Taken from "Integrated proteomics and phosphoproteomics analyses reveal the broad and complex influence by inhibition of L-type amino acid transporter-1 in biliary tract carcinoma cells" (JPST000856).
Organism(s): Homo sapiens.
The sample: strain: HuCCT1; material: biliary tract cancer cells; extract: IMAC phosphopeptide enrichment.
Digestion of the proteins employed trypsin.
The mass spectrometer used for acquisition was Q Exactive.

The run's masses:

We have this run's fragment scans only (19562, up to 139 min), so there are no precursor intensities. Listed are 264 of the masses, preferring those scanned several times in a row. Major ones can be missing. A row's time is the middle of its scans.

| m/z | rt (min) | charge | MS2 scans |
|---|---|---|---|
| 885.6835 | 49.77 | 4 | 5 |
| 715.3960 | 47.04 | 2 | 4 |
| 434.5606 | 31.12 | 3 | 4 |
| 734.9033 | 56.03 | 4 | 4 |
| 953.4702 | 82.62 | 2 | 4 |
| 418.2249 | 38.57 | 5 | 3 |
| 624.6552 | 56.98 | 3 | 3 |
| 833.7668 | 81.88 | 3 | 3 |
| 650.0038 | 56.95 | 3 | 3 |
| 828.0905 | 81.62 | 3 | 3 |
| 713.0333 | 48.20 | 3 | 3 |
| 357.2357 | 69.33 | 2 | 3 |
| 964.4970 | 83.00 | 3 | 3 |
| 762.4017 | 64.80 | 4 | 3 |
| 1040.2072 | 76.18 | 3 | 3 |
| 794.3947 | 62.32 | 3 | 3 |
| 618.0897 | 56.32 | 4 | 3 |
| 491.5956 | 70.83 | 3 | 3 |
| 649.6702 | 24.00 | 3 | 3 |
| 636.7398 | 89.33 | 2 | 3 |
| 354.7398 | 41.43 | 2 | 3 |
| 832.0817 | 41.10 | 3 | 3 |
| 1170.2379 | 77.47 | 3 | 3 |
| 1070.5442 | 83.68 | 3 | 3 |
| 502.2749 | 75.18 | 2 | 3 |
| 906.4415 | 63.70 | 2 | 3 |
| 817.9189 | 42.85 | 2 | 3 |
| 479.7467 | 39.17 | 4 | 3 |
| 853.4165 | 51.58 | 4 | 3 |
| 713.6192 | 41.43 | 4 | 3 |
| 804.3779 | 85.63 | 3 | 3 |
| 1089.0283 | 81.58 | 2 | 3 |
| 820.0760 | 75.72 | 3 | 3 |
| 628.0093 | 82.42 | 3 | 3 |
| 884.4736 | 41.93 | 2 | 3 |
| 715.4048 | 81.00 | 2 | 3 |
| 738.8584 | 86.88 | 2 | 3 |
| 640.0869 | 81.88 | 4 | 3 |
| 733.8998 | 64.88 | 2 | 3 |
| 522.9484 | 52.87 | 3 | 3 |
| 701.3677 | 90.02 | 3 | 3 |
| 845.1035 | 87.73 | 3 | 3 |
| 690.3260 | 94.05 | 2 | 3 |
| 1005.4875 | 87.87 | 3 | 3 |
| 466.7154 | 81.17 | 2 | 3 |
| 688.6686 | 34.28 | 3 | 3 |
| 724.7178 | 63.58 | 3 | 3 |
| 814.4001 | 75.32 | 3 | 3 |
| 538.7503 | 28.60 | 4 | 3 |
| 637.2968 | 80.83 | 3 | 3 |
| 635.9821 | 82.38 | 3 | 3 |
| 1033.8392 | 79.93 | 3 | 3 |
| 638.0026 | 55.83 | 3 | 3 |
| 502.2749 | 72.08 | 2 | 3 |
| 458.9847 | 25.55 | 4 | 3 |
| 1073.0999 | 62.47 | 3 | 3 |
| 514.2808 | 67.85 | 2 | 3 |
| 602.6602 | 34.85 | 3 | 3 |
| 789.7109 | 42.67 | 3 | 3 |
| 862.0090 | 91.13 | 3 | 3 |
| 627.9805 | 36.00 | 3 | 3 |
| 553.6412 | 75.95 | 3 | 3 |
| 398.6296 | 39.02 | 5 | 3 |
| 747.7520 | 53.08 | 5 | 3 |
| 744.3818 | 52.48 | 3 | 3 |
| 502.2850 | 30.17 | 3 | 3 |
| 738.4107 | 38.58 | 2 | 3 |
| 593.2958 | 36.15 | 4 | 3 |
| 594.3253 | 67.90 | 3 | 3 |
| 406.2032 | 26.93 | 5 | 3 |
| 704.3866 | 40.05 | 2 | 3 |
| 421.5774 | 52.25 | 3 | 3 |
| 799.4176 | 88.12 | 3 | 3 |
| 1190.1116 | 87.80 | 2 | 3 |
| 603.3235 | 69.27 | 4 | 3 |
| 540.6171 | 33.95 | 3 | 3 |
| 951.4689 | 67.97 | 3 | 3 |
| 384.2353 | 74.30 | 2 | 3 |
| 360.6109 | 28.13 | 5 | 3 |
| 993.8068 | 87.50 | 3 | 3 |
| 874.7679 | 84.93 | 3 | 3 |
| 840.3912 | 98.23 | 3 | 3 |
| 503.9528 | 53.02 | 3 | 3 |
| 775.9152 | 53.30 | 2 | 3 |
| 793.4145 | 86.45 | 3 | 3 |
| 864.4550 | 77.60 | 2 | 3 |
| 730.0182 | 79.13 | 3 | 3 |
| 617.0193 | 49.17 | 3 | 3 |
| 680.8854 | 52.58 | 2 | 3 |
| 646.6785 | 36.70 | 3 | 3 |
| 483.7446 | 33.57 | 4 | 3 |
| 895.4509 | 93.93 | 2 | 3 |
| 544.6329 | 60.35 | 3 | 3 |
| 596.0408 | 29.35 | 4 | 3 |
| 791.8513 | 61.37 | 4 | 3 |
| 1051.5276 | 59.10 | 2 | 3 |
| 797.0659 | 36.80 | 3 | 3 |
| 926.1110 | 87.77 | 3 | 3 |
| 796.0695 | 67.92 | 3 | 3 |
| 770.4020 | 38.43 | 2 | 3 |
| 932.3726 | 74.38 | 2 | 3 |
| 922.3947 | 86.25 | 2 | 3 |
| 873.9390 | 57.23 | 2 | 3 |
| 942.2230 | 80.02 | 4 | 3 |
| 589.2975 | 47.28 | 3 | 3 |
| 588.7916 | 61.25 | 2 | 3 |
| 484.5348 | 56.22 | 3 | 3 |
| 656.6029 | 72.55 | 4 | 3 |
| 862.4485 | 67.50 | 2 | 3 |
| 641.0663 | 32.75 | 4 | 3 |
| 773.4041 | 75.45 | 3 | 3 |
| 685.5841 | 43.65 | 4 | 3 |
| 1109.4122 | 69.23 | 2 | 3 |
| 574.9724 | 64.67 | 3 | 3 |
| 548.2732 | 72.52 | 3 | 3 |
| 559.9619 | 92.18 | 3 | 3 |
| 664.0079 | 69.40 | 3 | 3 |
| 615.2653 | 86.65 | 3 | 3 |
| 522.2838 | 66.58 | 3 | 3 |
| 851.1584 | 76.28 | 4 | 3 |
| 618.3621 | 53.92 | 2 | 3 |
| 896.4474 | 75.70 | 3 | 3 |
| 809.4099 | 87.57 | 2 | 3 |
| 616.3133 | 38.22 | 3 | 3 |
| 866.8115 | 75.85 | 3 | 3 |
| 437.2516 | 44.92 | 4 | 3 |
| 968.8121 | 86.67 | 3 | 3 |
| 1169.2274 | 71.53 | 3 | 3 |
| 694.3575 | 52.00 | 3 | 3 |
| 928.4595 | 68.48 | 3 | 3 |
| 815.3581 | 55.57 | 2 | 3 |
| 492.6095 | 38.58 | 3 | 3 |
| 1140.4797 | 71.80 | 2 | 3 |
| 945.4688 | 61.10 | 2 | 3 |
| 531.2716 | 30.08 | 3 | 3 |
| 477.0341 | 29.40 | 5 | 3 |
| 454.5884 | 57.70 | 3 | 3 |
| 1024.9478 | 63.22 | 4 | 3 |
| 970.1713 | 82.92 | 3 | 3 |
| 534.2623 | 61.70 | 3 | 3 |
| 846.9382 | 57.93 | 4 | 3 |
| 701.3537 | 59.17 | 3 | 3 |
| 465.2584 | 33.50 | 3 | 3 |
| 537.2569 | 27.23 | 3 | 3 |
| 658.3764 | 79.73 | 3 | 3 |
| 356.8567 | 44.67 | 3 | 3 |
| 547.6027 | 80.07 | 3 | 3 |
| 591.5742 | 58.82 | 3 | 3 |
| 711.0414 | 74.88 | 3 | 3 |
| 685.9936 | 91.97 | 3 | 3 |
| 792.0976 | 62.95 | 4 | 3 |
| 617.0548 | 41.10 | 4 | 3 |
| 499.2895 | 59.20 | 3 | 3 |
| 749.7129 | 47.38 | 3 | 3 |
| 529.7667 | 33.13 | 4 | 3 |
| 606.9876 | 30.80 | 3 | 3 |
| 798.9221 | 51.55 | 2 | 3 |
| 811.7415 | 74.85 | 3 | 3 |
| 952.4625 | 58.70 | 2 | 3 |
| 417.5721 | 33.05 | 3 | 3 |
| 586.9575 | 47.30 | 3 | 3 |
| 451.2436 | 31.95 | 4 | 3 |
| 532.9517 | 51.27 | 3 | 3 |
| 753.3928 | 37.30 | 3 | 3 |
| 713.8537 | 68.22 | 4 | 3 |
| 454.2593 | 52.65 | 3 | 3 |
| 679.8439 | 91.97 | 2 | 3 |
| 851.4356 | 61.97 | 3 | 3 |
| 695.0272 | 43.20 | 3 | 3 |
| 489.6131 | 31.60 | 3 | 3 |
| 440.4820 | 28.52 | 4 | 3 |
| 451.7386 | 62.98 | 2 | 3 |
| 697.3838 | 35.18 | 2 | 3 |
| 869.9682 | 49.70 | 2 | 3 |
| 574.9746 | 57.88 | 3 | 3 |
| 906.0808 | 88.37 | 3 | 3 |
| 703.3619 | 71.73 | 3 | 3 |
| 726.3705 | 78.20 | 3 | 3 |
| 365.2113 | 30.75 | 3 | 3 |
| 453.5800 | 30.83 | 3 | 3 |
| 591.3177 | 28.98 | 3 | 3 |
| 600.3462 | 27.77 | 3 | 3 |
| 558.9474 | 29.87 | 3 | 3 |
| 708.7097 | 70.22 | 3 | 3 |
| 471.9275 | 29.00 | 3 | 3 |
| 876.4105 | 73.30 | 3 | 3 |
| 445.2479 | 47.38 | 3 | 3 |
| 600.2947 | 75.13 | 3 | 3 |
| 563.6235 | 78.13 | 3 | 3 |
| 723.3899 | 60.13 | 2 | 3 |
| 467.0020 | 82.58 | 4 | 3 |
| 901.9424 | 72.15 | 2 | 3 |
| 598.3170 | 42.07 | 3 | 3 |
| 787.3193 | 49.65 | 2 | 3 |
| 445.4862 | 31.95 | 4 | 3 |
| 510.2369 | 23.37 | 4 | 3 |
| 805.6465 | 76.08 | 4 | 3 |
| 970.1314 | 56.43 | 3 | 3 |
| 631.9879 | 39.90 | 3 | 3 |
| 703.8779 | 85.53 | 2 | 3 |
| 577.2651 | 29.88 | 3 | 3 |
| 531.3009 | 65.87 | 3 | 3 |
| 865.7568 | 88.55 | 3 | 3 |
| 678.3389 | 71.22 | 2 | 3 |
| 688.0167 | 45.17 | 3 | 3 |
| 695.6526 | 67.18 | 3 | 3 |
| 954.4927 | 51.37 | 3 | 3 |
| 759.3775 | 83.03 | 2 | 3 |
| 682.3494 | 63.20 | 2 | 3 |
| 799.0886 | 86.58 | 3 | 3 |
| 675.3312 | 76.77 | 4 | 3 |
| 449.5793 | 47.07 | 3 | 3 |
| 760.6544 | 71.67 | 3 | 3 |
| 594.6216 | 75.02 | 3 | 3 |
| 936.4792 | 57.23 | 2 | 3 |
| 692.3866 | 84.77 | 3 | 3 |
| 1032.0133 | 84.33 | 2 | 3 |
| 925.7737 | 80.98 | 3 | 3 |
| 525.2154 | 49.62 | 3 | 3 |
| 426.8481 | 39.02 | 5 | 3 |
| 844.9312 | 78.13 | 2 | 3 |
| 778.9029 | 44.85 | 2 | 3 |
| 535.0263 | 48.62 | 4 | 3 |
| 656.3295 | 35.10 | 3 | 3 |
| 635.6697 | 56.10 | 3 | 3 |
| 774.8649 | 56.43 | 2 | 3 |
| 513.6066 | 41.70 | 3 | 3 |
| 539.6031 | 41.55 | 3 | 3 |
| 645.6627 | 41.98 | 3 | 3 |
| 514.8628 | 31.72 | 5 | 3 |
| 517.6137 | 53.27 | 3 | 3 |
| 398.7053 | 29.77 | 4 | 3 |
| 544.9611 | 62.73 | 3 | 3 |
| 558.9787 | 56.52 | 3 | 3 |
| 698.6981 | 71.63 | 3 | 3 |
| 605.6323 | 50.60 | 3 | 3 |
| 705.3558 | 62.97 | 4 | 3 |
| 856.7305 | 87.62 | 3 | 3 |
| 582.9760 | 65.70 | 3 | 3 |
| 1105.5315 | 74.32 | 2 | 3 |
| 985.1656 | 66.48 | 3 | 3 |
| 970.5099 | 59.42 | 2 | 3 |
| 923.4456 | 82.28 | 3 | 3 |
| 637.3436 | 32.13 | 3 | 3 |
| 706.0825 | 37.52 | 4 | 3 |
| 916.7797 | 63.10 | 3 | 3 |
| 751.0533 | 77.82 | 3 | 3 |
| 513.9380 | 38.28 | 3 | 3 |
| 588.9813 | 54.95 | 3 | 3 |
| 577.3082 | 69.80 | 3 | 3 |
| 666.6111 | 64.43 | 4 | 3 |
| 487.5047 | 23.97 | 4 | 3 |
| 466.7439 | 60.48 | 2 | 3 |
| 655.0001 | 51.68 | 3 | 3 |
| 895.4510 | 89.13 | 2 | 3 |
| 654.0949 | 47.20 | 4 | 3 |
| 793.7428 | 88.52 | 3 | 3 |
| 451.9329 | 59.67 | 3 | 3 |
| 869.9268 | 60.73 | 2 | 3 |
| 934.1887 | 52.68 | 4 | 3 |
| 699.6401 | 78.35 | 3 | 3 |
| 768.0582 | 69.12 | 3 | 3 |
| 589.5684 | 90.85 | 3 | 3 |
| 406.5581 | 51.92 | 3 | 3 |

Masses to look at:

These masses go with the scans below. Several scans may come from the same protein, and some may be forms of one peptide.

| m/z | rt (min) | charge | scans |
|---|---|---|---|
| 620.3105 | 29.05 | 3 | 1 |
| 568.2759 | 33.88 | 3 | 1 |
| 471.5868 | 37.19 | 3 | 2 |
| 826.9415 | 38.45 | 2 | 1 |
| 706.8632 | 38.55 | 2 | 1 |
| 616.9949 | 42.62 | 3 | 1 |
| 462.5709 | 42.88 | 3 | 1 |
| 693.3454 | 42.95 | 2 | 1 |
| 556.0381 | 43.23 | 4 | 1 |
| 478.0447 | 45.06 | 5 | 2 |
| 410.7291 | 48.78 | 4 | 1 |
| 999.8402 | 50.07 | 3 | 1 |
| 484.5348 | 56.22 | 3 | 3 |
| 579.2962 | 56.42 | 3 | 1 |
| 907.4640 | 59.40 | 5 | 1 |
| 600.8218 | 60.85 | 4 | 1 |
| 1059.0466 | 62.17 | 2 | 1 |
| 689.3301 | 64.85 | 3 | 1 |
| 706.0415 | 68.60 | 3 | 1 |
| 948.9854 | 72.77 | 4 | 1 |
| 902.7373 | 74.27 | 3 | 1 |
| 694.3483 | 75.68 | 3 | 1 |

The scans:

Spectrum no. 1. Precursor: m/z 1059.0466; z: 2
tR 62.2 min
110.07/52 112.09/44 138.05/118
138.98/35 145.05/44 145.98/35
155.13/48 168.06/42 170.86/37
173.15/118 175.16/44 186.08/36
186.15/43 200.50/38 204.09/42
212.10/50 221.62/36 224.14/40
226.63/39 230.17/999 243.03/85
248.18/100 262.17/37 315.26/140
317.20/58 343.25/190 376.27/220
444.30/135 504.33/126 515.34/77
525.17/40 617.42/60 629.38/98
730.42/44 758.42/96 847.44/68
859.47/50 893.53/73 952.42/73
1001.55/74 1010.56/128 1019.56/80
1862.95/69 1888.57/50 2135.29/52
Peak identities: 376.27 y1, 504.33 y2, 617.42 y3, 343.25 b1, 444.30 b2, 515.34 b3, 629.38 b4, 758.42 b5, 859.47 b6, 315.26 a1, 730.42 a5, 230.17 cleaved tag
Sequence: [+229.1629]-LTANETQS[+79.9663]ASSTLQK[+229.1629] (confidence 30%); or [+229.1629]-LTANETQSAS[+79.9663]STLQK[+229.1629] (confidence 25%); or [+229.1629]-LTANETQSASS[+79.9663]TLQK[+229.1629] (confidence 20%); or [+229.1629]-LTANETQSASST[+79.9663]LQK[+229.1629] (confidence 15%)
The doubt is over which residue is modified.

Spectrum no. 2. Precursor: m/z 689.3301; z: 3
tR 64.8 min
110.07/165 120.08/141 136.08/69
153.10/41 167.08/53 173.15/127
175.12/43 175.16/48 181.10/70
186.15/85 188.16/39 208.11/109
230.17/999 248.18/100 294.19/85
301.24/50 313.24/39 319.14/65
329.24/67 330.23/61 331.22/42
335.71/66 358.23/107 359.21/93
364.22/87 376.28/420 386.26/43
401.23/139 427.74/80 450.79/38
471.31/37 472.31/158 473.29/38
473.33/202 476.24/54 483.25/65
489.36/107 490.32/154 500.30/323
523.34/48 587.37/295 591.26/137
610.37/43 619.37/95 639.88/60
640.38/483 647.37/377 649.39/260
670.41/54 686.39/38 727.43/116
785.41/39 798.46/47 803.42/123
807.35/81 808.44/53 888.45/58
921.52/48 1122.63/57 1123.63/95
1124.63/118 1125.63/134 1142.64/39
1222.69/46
Peak identities: 376.28 y1, 490.32 y2, 587.37 y3, 294.19 y3++, 401.23 b2, 500.30 b3, 647.37 b4, 473.29 y2-NH3, 670.41 y4-H3PO4, 335.71 y4-H3PO4++, 727.43 y5-H3PO4, 364.22 y5-H3PO4++, 798.46 y6-H3PO4, 803.42 b6-H3PO4, 472.31 a3, 619.37 a4, 120.08 immonium F, 230.17 cleaved tag
Sequence: [+229.1629]-GNVFSS[+79.9663]PTAAGT[+79.9663]PNK[+229.1629] (confidence 85%); or [+229.1629]-GNVFS[+79.9663]SPTAAGT[+79.9663]PNK[+229.1629] (confidence 10%)
The doubt is over which residue is modified.

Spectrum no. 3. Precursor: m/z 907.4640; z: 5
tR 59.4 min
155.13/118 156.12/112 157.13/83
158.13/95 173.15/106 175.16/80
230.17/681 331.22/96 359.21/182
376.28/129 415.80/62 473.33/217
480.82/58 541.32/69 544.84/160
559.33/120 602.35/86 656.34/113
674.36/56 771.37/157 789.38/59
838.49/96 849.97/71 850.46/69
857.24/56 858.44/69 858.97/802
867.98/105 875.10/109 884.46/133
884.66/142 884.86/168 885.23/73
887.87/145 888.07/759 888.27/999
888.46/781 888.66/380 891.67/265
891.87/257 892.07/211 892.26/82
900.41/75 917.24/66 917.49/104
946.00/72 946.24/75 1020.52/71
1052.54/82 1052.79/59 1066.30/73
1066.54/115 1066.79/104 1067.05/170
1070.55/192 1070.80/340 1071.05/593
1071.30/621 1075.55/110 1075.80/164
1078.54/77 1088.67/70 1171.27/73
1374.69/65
Peak identities: no assignments
Sequence: unidentified

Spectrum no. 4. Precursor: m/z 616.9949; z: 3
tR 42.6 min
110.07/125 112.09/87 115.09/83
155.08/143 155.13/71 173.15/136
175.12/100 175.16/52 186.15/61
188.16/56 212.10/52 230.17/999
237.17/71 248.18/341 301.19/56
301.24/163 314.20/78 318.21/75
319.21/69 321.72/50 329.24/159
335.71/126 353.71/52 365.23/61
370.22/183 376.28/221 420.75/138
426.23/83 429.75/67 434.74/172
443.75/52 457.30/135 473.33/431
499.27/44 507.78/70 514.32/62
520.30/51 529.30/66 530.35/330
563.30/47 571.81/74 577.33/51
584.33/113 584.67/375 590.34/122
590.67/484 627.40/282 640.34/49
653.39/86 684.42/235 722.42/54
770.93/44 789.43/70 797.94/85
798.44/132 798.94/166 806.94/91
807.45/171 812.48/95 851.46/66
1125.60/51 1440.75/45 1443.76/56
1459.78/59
Peak identities: 376.28 y1, 473.33 y2, 237.17 y2++, 530.35 y3, 627.40 y4, 314.20 y4++, 684.42 y5, 812.48 y7, 329.24 b1, 457.30 b2, 514.32 b3, 335.71 b4++, 653.39 b4-NH3, 370.22 b5-H3PO4++, 434.74 b6-H3PO4++, 301.24 a1, 584.33 prec-H3PO4+++, 212.10 internal GPG, 112.09 immonium R-NH3, 230.17 cleaved tag
Sequence: [+229.1629]-VQGRS[+79.9663]EAGAGPGPK[+229.1629] (confidence 99%)

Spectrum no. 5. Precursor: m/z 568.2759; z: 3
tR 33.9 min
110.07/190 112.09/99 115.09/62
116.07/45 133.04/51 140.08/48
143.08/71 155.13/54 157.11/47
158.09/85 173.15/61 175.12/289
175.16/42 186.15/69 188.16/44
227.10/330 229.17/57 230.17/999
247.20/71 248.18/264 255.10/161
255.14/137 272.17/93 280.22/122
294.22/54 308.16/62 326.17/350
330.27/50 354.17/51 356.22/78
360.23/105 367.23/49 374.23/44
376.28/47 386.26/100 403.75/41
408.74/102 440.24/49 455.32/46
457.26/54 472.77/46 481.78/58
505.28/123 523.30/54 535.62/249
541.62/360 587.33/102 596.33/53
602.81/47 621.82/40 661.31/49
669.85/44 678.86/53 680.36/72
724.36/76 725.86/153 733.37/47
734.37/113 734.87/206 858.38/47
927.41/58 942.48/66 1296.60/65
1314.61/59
Peak identities: 175.12 y1, 272.17 y2, 661.31 y5, 294.22 b1++, 374.23 b2++, 157.11 y1-H2O, 158.09 y1-NH3, 255.14 y2-NH3, 858.38 y7-H3PO4, 408.74 b3-H3PO4++, 472.77 b4-H3PO4++, 523.30 b5-H3PO4++, 587.33 b6-H3PO4++, 535.62 prec-H3PO4+++, 112.09 immonium R-NH3, 133.04 immonium C(cam), 230.17 cleaved tag
Sequence: [+229.1629]-K[+229.1629]C[+57.0215]S[+79.9663]QTQC[+57.0215]PR (confidence 98%)

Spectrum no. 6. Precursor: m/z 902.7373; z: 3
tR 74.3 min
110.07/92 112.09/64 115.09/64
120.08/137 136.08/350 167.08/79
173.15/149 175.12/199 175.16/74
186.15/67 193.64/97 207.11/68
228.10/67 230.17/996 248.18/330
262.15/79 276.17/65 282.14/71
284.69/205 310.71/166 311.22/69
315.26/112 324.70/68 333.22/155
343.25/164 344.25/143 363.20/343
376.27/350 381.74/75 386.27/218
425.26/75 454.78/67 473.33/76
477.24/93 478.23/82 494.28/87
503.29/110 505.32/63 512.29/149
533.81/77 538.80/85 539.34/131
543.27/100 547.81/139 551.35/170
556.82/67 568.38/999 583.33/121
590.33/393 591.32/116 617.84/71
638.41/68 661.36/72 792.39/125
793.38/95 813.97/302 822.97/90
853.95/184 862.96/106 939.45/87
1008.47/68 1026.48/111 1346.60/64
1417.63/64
Peak identities: 175.12 y1, 276.17 y2, 363.20 y3, 477.24 y4, 590.33 y5, 792.39 y7, 939.45 y8, 1026.48 y9, 386.27 b1, 193.64 b1++, 1008.47 y9-H2O, 568.38 b3-H3PO4, 284.69 b3-H3PO4++, 333.22 b4-H3PO4++, 381.74 b5-H3PO4++, 425.26 b6-H3PO4++, 512.29 b8-H3PO4++, 547.81 b9-H3PO4++, 583.33 b10-H3PO4++, 282.14 internal PPS, 112.09 immonium R-NH3, 120.08 immonium F, 136.08 immonium Y, 230.17 cleaved tag
Sequence: [+229.1629]-RLS[+79.9663]PPSSSAASSY[+79.9663]SFSDLNSTR (confidence 35%); or [+229.1629]-RLS[+79.9663]PPSSSAASS[+79.9663]YSFSDLNSTR (confidence 30%); or [+229.1629]-RLS[+79.9663]PPSSSAAS[+79.9663]SYSFSDLNSTR (confidence 25%); or [+229.1629]-RLS[+79.9663]PPSSSAASSYS[+79.9663]FSDLNSTR (confidence 10%)
The doubt is over which residue is modified.

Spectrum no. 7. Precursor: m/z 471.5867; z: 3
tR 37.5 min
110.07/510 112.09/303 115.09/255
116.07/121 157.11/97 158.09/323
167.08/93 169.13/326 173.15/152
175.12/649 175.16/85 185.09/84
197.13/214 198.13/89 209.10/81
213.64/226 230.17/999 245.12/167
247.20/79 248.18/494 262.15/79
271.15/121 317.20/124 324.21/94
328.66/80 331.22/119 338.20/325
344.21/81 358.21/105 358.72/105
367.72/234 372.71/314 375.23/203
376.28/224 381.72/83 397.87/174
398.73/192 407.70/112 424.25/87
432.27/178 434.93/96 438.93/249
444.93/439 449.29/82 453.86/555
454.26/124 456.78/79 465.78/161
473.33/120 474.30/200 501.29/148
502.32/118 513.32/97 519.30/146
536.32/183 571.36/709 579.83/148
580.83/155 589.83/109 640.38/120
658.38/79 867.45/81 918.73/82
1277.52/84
Peak identities: 175.12 y1, 262.15 y2, 375.23 y3, 474.30 y4, 571.36 y5, 331.22 b1, 432.27 b2, 519.30 b3, 338.20 b4++, 157.11 y1-H2O, 158.09 y1-NH3, 245.12 y2-NH3, 358.21 y3-NH3, 640.38 y6-H3PO4, 501.29 b3-H2O, 372.71 b5-H3PO4++, 438.93 prec-H3PO4+++, 112.09 immonium R-NH3, 230.17 cleaved tag
Sequence: [+229.1629]-TTSRS[+79.9663]PVLSR (confidence 98%)

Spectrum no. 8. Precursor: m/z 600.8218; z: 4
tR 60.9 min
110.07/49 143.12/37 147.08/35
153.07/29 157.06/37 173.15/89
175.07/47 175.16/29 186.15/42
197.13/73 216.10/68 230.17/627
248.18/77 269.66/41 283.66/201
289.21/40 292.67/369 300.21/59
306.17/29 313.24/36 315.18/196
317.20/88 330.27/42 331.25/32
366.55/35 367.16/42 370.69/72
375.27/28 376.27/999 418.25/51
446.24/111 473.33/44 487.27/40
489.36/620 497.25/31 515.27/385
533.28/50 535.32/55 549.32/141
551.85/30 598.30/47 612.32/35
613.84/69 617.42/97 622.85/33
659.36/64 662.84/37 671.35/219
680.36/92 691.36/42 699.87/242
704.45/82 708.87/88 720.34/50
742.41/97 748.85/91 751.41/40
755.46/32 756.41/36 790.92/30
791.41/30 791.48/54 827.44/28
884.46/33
Peak identities: 376.27 y1, 489.36 y2, 617.42 y3, 704.45 y4, 791.48 y5, 317.20 b1, 446.24 b2, 598.30 b6++, 662.84 b7++, 720.34 b8++, 748.85 b9++, 515.27 b3-H3PO4, 612.32 b4-H3PO4, 549.32 b6-H3PO4++, 613.84 b7-H3PO4++, 671.35 b8-H3PO4++, 699.87 b9-H3PO4++, 756.41 b10-H3PO4++, 289.21 a1, 418.25 a2, 147.08 internal SS-CO, 157.06 internal SS-H2O, 175.07 internal SS, 216.10 internal SQ, 659.36 internal K[+229.1629]EDG, 827.44 internal PQK[+229.1629]ED, 884.46 internal PQK[+229.1629]EDG, 230.17 cleaved tag
Sequence: [+229.1629]-SES[+79.9663]PQK[+229.1629]EDGLSSQLK[+229.1629] (confidence 99%)

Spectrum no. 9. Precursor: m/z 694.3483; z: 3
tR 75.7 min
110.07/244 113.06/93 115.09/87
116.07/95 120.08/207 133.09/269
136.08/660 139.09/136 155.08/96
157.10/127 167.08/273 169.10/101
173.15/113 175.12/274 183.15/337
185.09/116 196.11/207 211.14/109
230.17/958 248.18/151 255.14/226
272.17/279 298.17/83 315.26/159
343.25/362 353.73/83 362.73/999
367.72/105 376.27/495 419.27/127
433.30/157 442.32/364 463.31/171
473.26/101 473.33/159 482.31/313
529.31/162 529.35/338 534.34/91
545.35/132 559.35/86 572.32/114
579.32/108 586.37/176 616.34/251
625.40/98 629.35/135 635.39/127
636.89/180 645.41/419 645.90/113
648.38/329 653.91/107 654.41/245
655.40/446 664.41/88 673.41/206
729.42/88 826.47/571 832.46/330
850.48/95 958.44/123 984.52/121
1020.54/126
Peak identities: 175.12 y1, 272.17 y2, 482.31 y4, 850.48 y8, 343.25 b1, 442.32 b2, 529.35 b3, 586.37 b4, 255.14 y2-NH3, 648.38 y6-H2O, 832.46 y8-H2O, 1020.54 y10-H3PO4, 655.40 b5-H3PO4, 315.26 a1, 298.17 internal PIS, 230.17 cleaved tag
Sequence: [+229.1629]-IVSGS[+79.9663]PIST[+79.9663]PSPSPLPR (confidence 30%); or [+229.1629]-IVSGS[+79.9663]PISTPSPS[+79.9663]PLPR (confidence 30%); or [+229.1629]-IVSGS[+79.9663]PIS[+79.9663]TPSPSPLPR (confidence 10%); or [+229.1629]-IVSGSPIST[+79.9663]PSPS[+79.9663]PLPR (confidence 10%)
The doubt is over which residue is modified.

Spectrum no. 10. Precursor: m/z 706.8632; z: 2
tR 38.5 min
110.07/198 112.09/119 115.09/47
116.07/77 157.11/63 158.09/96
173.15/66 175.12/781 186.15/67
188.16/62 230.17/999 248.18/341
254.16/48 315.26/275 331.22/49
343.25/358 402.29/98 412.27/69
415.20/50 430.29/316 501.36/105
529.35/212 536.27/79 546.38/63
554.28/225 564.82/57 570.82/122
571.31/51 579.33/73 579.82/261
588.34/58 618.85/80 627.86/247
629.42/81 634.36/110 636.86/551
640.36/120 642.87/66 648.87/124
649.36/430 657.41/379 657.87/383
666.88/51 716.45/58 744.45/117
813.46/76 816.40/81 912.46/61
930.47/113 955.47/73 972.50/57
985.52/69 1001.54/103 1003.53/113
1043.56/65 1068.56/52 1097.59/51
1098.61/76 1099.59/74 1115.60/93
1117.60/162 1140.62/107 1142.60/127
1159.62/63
Peak identities: 175.12 y1, 331.22 y2, 343.25 b1, 430.29 b2, 529.35 b3, 657.41 b4, 744.45 b5, 157.11 y1-H2O, 158.09 y1-NH3, 571.31 y5-H3PO4, 972.50 y9-H3PO4, 412.27 b2-H2O, 813.46 b6-H3PO4, 570.82 b9-H3PO4++, 315.26 a1, 402.29 a2, 501.36 a3, 629.42 a4, 716.45 a5, 657.87 prec-H3PO4++, 112.09 immonium R-NH3, 230.17 cleaved tag
Sequence: [+229.1629]-LSVQSS[+79.9663]GNRR (confidence 95%)

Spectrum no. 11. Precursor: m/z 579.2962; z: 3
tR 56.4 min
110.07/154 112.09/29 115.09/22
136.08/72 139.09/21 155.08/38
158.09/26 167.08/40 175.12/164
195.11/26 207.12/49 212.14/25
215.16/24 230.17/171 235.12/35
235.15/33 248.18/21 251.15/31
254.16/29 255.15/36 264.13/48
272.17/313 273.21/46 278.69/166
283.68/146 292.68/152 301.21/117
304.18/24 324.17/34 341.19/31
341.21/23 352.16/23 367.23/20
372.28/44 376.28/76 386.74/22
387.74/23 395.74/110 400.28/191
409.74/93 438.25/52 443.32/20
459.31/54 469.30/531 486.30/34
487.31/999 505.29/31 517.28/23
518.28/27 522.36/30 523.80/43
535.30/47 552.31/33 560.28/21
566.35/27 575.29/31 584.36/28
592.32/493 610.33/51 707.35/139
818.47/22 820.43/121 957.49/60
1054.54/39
Peak identities: 175.12 y1, 272.17 y2, 301.21 b1, 400.28 b2, 487.31 b3, 584.36 b4, 818.47 b6, 409.74 b6++, 523.80 b8++, 552.31 b9++, 158.09 y1-NH3, 254.16 y2-H2O, 255.15 y2-NH3, 341.19 y3-H3PO4, 438.25 y4-H3PO4, 535.30 y5-H3PO4, 592.32 y6-H3PO4, 707.35 y7-H3PO4, 820.43 y8-H3PO4, 957.49 y9-H3PO4, 1054.54 y10-H3PO4, 469.30 b3-H2O, 566.35 b4-H2O, 273.21 a1, 372.28 a2, 459.31 a3, 155.08 internal GP, 195.11 internal PP, 207.12 internal PH-CO, 235.12 internal PH, 251.15 internal HL, 560.28 internal PPHLD, 110.07 immonium H, 112.09 immonium R-NH3, 230.17 cleaved tag
Sequence: [+229.1629]-AVSPPHLDGPPS[+79.9663]PR (confidence 99%)

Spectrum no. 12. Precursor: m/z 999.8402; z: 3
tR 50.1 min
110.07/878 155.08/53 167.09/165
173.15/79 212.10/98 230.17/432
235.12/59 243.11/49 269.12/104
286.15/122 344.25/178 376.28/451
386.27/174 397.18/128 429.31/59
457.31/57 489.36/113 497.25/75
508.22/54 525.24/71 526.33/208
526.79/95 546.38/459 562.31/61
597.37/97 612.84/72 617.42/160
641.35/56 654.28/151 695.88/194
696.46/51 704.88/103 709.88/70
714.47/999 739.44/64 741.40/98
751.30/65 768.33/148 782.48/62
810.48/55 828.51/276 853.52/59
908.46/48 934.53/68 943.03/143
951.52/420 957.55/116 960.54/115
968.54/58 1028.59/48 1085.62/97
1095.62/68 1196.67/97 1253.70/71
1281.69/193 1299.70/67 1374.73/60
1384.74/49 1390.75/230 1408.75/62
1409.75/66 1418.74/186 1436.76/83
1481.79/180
Peak identities: 376.28 y1, 489.36 y2, 546.38 y3, 617.42 y4, 714.47 y5, 828.51 y6, 957.55 y7, 1028.59 y8, 1085.62 y9, 1384.74 y13, 1481.79 y14, 741.40 y14++, 386.27 b1, 457.31 b2, 908.46 b7, 526.33 b3-H3PO4, 597.37 b4-H3PO4, 739.44 b6-H3PO4, 810.48 b7-H3PO4, 526.79 b11-H3PO4++, 562.31 b12-H3PO4++, 612.84 b13-H3PO4++, 1281.69 b14-H3PO4, 641.35 b14-H3PO4++, 1418.74 b15-H3PO4, 709.88 b15-H3PO4++, 429.31 a2, 155.08 internal PG, 212.10 internal NP, 235.12 internal HP, 243.11 internal GGQ, 269.12 internal PGGG, 397.18 internal PGGGQ, 110.07 immonium H, 230.17 cleaved tag
Sequence: [+229.1629]-RAS[+79.9663]AAAAAGGGATGHPGGGQGAENPAGLK[+229.1629] (confidence 99%)

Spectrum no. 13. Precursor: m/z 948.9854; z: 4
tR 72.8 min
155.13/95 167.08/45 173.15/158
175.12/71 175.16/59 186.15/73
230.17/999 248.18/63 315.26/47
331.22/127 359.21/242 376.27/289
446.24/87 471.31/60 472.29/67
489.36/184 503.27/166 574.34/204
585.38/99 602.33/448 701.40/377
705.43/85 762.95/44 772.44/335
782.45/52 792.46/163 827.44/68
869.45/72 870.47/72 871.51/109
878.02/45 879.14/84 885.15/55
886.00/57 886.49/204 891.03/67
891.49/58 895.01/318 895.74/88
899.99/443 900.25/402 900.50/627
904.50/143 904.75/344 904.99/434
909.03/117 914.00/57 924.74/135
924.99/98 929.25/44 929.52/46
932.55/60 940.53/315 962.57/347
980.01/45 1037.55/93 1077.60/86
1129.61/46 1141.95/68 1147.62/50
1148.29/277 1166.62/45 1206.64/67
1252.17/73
Peak identities: 376.27 y1, 489.36 y2, 359.21 b1, 446.24 b2, 503.27 b3, 602.33 b4, 701.40 b5, 772.44 b6, 871.51 b7, 472.29 y7-H3PO4++, 940.53 b8-H3PO4, 1166.62 b10-H3PO4, 870.47 b13-H3PO4++, 914.00 b14-H3PO4++, 331.22 a1, 574.34 a4, 827.44 internal PQK[+229.1629]ED, 230.17 cleaved tag
Sequence: [+229.1629]-ESGVVAVS[+79.9663]PEK[+229.1629]SESPQK[+229.1629]EDGLS[+79.9663]SQLK[+229.1629] isolated at M+1 (confidence 40%); or [+229.1629]-ESGVVAVS[+79.9663]PEK[+229.1629]SESPQK[+229.1629]EDGLSS[+79.9663]QLK[+229.1629] isolated at M+1 (confidence 35%); or [+229.1629]-ESGVVAVS[+79.9663]PEK[+229.1629]SES[+79.9663]PQK[+229.1629]EDGLSSQLK[+229.1629] isolated at M+1 (confidence 5%)
The doubt is over which residue is modified.

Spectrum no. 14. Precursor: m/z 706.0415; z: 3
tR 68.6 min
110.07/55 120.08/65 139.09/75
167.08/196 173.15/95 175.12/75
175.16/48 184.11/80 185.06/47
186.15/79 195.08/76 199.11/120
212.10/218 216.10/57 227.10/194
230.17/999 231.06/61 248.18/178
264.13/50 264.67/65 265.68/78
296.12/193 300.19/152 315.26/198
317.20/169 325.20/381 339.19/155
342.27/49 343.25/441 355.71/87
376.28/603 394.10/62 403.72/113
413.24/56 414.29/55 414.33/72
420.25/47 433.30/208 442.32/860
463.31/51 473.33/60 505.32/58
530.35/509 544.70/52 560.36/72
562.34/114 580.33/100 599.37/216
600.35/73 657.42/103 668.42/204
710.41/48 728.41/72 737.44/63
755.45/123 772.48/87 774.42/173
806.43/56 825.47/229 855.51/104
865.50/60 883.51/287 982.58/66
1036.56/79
Peak identities: 376.28 y1, 433.30 y2, 530.35 y3, 265.68 y3++, 343.25 b1, 442.32 b2, 599.37 y4-H3PO4, 300.19 y4-H3PO4++, 728.41 y5-H3PO4, 825.47 y6-H3PO4, 413.24 y6-H3PO4++, 1036.56 y8-H3PO4, 737.44 b5-NH3, 865.50 b6-NH3, 315.26 a1, 414.33 a2, 394.10 internal PES[+79.9663], 230.17 cleaved tag
Sequence: [+229.1629]-IVPQSQVPNPES[+79.9663]PGK[+229.1629] isolated at M+1 (confidence 50%)

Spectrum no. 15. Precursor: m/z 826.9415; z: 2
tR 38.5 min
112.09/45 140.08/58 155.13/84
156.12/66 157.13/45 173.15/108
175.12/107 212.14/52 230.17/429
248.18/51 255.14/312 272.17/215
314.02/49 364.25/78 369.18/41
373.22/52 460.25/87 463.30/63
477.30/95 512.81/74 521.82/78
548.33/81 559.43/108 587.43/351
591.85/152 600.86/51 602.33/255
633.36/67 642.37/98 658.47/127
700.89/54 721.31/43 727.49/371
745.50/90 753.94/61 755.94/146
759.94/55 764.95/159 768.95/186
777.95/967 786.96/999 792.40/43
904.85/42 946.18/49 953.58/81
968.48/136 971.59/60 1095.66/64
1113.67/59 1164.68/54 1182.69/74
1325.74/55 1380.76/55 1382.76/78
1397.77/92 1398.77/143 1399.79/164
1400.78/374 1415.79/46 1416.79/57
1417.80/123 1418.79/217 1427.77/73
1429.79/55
Peak identities: 175.12 y1, 272.17 y2, 373.22 y3, 460.25 y4, 602.33 y6, 587.43 b1, 658.47 b2, 255.14 y2-NH3, 968.48 y10-H3PO4, 727.49 b3-H3PO4, 953.58 b5-H3PO4, 477.30 b5-H3PO4++, 512.81 b6-H3PO4++, 1095.66 b7-H3PO4, 548.33 b7-H3PO4++, 1182.69 b8-H3PO4, 591.85 b8-H3PO4++, 642.37 b9-H3PO4++, 559.43 a1, 777.95 prec-H3PO4++, 369.18 internal PEAA, 112.09 immonium R-NH3, 230.17 cleaved tag
Sequence: [+229.1629]-K[+229.1629]AS[+79.9663]PEAASTPR (confidence 99%)

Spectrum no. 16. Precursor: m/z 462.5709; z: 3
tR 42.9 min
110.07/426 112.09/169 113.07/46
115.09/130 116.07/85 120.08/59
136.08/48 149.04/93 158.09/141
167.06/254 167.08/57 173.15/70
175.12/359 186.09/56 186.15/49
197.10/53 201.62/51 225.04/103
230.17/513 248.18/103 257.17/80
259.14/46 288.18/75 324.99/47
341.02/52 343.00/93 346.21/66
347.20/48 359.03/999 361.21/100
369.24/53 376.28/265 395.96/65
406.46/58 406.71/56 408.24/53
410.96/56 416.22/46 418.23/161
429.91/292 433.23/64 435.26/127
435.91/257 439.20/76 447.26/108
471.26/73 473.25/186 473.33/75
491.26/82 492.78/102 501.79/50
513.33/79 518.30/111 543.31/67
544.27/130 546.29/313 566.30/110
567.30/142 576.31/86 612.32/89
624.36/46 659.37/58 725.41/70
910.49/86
Peak identities: 175.12 y1, 347.20 y3, 361.21 b1, 418.23 b2, 546.29 b3, 659.37 b4, 408.24 b5++, 158.09 y1-NH3, 259.14 y2-NH3, 416.22 y4-H3PO4, 473.25 y5-H3PO4, 471.26 b7-H3PO4++, 518.30 a3, 429.91 prec-H3PO4+++, 112.09 immonium R-NH3, 230.17 cleaved tag
Sequence: [+229.1629]-MGQLRGS[+79.9663]ATR (confidence 99%)

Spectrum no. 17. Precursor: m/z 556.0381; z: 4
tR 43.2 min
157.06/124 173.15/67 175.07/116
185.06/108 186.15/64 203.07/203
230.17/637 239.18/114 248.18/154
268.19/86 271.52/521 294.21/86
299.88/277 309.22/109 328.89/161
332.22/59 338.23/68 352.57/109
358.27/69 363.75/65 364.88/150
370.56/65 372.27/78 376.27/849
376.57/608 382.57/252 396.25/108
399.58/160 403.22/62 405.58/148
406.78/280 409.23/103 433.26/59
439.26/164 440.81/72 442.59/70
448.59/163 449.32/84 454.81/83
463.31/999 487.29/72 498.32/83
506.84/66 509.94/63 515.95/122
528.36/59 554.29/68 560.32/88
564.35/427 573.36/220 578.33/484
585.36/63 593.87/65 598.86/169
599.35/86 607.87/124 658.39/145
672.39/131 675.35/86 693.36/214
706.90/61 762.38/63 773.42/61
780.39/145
Peak identities: 376.27 y1, 463.31 y2, 578.33 y3, 693.36 y4, 780.39 y5, 372.27 b2++, 409.23 b6+++, 560.32 y3-H2O, 675.35 y4-H2O, 762.38 y5-H2O, 363.75 b2-NH3++, 406.78 b3-H3PO4++, 506.84 b5-H3PO4++, 564.35 b6-H3PO4++, 607.87 b7-H3PO4++, 672.39 b8-H3PO4++, 773.42 b10-H3PO4++, 230.17 cleaved tag
Sequence: [+229.1629]-RK[+229.1629]S[+79.9663]LSDSESDDSK[+229.1629] (confidence 75%); or [+229.1629]-RK[+229.1629]SLS[+79.9663]DSESDDSK[+229.1629] (confidence 20%)
The doubt is over which residue is modified.

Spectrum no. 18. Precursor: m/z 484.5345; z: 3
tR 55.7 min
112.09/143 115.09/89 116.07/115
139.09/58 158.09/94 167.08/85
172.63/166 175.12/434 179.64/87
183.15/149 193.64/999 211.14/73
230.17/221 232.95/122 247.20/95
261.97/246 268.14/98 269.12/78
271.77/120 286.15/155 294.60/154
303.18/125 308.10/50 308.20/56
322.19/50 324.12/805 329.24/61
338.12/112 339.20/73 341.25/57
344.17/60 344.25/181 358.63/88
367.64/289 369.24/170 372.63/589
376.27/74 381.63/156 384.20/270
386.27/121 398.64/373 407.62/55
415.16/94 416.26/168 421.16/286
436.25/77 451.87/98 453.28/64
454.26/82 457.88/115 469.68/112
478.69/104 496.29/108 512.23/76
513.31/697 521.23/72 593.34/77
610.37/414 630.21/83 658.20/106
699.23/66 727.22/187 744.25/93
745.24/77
Peak identities: no assignments
Sequence: not identified

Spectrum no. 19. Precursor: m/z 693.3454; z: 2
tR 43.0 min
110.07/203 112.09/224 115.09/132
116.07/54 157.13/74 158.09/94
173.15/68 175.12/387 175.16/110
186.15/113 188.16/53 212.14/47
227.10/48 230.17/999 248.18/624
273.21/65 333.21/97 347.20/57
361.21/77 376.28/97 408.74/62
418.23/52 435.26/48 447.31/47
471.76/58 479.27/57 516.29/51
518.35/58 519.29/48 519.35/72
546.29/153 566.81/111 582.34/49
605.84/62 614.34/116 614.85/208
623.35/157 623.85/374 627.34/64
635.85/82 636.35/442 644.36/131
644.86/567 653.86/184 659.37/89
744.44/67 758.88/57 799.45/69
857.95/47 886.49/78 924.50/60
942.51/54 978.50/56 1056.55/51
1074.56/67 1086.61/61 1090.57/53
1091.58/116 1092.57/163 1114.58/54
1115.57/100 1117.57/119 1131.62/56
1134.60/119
Same neutral mass as scan 16, in a different charge state and at about the same time. Shared peaks include scan 16's b1, b2, b3, b4, y1 and y3.
Peak identities: 175.12 y1, 347.20 y3, 361.21 b1, 418.23 b2, 546.29 b3, 659.37 b4, 158.09 y1-NH3, 333.21 a1, 644.36 prec-H3PO4++, 112.09 immonium R-NH3, 230.17 cleaved tag
Sequence: [+229.1629]-MGQLRGS[+79.9663]ATR (confidence 80%); or [+229.1629]-MGQLRGSAT[+79.9663]R (confidence 10%)
The doubt is over which residue is modified.

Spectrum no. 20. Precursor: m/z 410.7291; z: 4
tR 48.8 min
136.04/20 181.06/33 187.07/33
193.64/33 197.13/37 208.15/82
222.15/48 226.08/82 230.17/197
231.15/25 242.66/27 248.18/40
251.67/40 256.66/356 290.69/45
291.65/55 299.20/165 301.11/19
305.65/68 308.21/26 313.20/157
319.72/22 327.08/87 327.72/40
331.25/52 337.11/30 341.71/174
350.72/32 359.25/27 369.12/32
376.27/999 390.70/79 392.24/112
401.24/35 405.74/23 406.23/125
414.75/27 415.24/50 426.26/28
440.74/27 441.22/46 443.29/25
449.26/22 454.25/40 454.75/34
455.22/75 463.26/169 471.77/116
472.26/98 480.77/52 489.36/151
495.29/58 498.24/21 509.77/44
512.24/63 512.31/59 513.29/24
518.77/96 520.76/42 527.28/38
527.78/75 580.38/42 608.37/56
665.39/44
Peak identities: 376.27 y1, 489.36 y2, 193.64 b1++, 443.29 b2, 222.15 b2++, 305.65 b3++, 390.70 b5++, 455.22 b6++, 512.24 b7++, 359.25 y1-NH3, 426.26 b2-NH3, 512.31 b3-H3PO4, 256.66 b3-H3PO4++, 313.20 b4-H3PO4++, 341.71 b5-H3PO4++, 463.26 b7-H3PO4++, 527.28 b8-H3PO4++, 187.07 internal GE, 301.11 internal GEN, 230.17 cleaved tag
Sequence: [+229.1629]-RGS[+79.9663]IGENQIK[+229.1629] (confidence 99%)

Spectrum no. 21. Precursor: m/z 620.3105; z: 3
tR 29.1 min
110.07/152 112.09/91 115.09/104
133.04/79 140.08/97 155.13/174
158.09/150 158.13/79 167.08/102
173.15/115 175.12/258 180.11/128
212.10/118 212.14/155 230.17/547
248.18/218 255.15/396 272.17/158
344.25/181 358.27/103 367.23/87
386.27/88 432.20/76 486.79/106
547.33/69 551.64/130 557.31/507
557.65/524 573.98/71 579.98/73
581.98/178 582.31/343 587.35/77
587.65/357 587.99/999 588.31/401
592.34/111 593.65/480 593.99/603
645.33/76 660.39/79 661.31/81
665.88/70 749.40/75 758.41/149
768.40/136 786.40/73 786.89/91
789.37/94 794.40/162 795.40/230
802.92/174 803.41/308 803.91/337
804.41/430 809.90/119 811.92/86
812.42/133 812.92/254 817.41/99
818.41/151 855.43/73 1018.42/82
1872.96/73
Relative to scan 5, the neutral mass is about 156.10 Da heavier. Shared peaks include scan 5's y1, y2 and y5.
Peak identities: 175.12 y1, 272.17 y2, 432.20 y3, 661.31 y5, 789.37 y6, 386.27 b1, 158.09 y1-NH3, 255.15 y2-NH3, 1018.42 y8-H3PO4, 486.79 b4-H3PO4++, 587.65 prec-H3PO4+++, 112.09 immonium R-NH3, 133.04 immonium C(cam), 230.17 cleaved tag
Sequence: [+229.1629]-RK[+229.1629]C[+57.0215]S[+79.9663]QTQC[+57.0215]PR (confidence 99%)

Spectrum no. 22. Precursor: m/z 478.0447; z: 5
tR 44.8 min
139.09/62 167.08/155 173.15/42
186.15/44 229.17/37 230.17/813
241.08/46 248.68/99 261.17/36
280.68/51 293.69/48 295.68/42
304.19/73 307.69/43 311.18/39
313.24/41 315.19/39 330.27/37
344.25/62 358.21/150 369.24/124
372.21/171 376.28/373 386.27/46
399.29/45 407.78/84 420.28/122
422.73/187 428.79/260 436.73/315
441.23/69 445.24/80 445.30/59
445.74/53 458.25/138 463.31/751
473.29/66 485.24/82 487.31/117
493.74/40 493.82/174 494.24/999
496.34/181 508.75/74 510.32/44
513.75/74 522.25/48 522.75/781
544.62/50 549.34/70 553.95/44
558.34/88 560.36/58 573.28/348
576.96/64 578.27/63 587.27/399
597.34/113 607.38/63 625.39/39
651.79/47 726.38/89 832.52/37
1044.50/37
Peak identities: 376.28 y1, 463.31 y2, 560.36 y3, 280.68 y3++, 386.27 b1, 307.69 b3++, 372.21 b4++, 436.73 b5++, 494.24 b6++, 1044.50 b7, 522.75 b7++, 587.27 b8++, 651.79 b9++, 553.95 b10+++, 445.30 y2-H2O, 315.19 y4-H3PO4++, 493.82 y5-H3PO4++, 558.34 y6-H3PO4++, 597.34 b3-NH3, 726.38 b4-NH3, 485.24 b6-H2O++, 513.75 b7-H2O++, 578.27 b8-H2O++, 487.31 internal EK[+229.1629], 230.17 cleaved tag
Sequence: [+229.1629]-RPMEEDGEEK[+229.1629]S[+79.9663]PSK[+229.1629] (confidence 99%)

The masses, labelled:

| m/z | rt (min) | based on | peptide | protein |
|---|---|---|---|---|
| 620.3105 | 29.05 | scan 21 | [+229.1629]-RK[+229.1629]C[+57.0215]S[+79.9663]QTQC[+57.0215]PR | PML |
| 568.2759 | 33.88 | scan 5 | [+229.1629]-K[+229.1629]C[+57.0215]S[+79.9663]QTQC[+57.0215]PR | PML |
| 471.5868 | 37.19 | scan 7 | [+229.1629]-TTSRS[+79.9663]PVLSR | MAP4K4 (or a close relative) |
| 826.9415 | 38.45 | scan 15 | [+229.1629]-K[+229.1629]AS[+79.9663]PEAASTPR | PML |
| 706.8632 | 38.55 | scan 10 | [+229.1629]-LSVQSS[+79.9663]GNRR | EXOC1 |
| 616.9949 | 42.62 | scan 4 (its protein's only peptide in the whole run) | [+229.1629]-VQGRS[+79.9663]EAGAGPGPK[+229.1629] | IMUP (rests on one peptide) |
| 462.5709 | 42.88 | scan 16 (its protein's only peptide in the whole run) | [+229.1629]-MGQLRGS[+79.9663]ATR | CSNK1E (rests on one peptide) |
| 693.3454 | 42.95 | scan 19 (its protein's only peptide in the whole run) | [+229.1629]-MGQLRGS[+79.9663]ATR (site uncertain) | CSNK1E (rests on one peptide) |
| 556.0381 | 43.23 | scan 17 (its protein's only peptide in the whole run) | [+229.1629]-RK[+229.1629]S[+79.9663]LSDSESDDSK[+229.1629] (site uncertain) | CBX3 (rests on one peptide) |
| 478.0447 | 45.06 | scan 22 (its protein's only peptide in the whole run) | [+229.1629]-RPMEEDGEEK[+229.1629]S[+79.9663]PSK[+229.1629] | ILF3 (rests on one peptide) |
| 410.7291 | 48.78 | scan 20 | [+229.1629]-RGS[+79.9663]IGENQIK[+229.1629] | CALD1 |
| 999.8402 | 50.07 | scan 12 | [+229.1629]-RAS[+79.9663]AAAAAGGGATGHPGGGQGAENPAGLK[+229.1629] | SPAG1 |
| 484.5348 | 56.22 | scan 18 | unknown | - |
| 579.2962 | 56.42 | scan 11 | [+229.1629]-AVSPPHLDGPPS[+79.9663]PR | PML |
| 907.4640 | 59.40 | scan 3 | unknown | - |
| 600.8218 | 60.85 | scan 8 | [+229.1629]-SES[+79.9663]PQK[+229.1629]EDGLSSQLK[+229.1629] | SPEN |
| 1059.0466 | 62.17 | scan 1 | [+229.1629]-LTANETQS[+79.9663]ASSTLQK[+229.1629] (site uncertain) | MAP4K4 |
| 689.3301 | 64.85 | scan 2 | [+229.1629]-GNVFSS[+79.9663]PTAAGT[+79.9663]PNK[+229.1629] (site uncertain) | CALD1 (or a close relative) |
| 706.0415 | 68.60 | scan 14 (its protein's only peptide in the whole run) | [+229.1629]-IVPQSQVPNPES[+79.9663]PGK[+229.1629] isolated at M+1 (only a guess) | YEATS2, if the peptide is right (rests on one peptide) |
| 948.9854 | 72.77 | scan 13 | [+229.1629]-ESGVVAVS[+79.9663]PEK[+229.1629]SESPQK[+229.1629]EDGLS[+79.9663]SQLK[+229.1629] isolated at M+1 (site uncertain) | SPEN |
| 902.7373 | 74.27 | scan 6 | [+229.1629]-RLS[+79.9663]PPSSSAASSY[+79.9663]SFSDLNSTR (site uncertain) | EMD |
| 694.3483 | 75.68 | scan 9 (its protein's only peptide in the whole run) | [+229.1629]-IVSGS[+79.9663]PIST[+79.9663]PSPSPLPR (only a guess) | YEATS2, if the peptide is right (rests on one peptide) |

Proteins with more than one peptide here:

- Scans 1 and 7: 2 peptides of Isoform 6 of Mitogen-activated protein kinase kinase kinase kinase 4 (MAP4K4, O95819-6). These scans cover residues 596-605 and 869-883 of its 1273 residues. 1 of the peptides could also come from a close relative.
- Scans 2 and 20: 2 peptides of Isoform 4 of Caldesmon (CALD1, Q05682-4). These scans cover residues 200-209 and 464-478 of its 538 residues. 1 of the peptides could also come from a close relative.
- Scans 5, 11, 15 and 21: 4 peptides of Protein PML (PML, P29590). These scans cover residues 401-411, 477-486 and 516-529 of its 882 residues.
- Scans 8 and 13: 2 peptides of Msx2-interacting protein (SPEN, Q96T58). These scans cover residues 2113-2138 of its 3664 residues.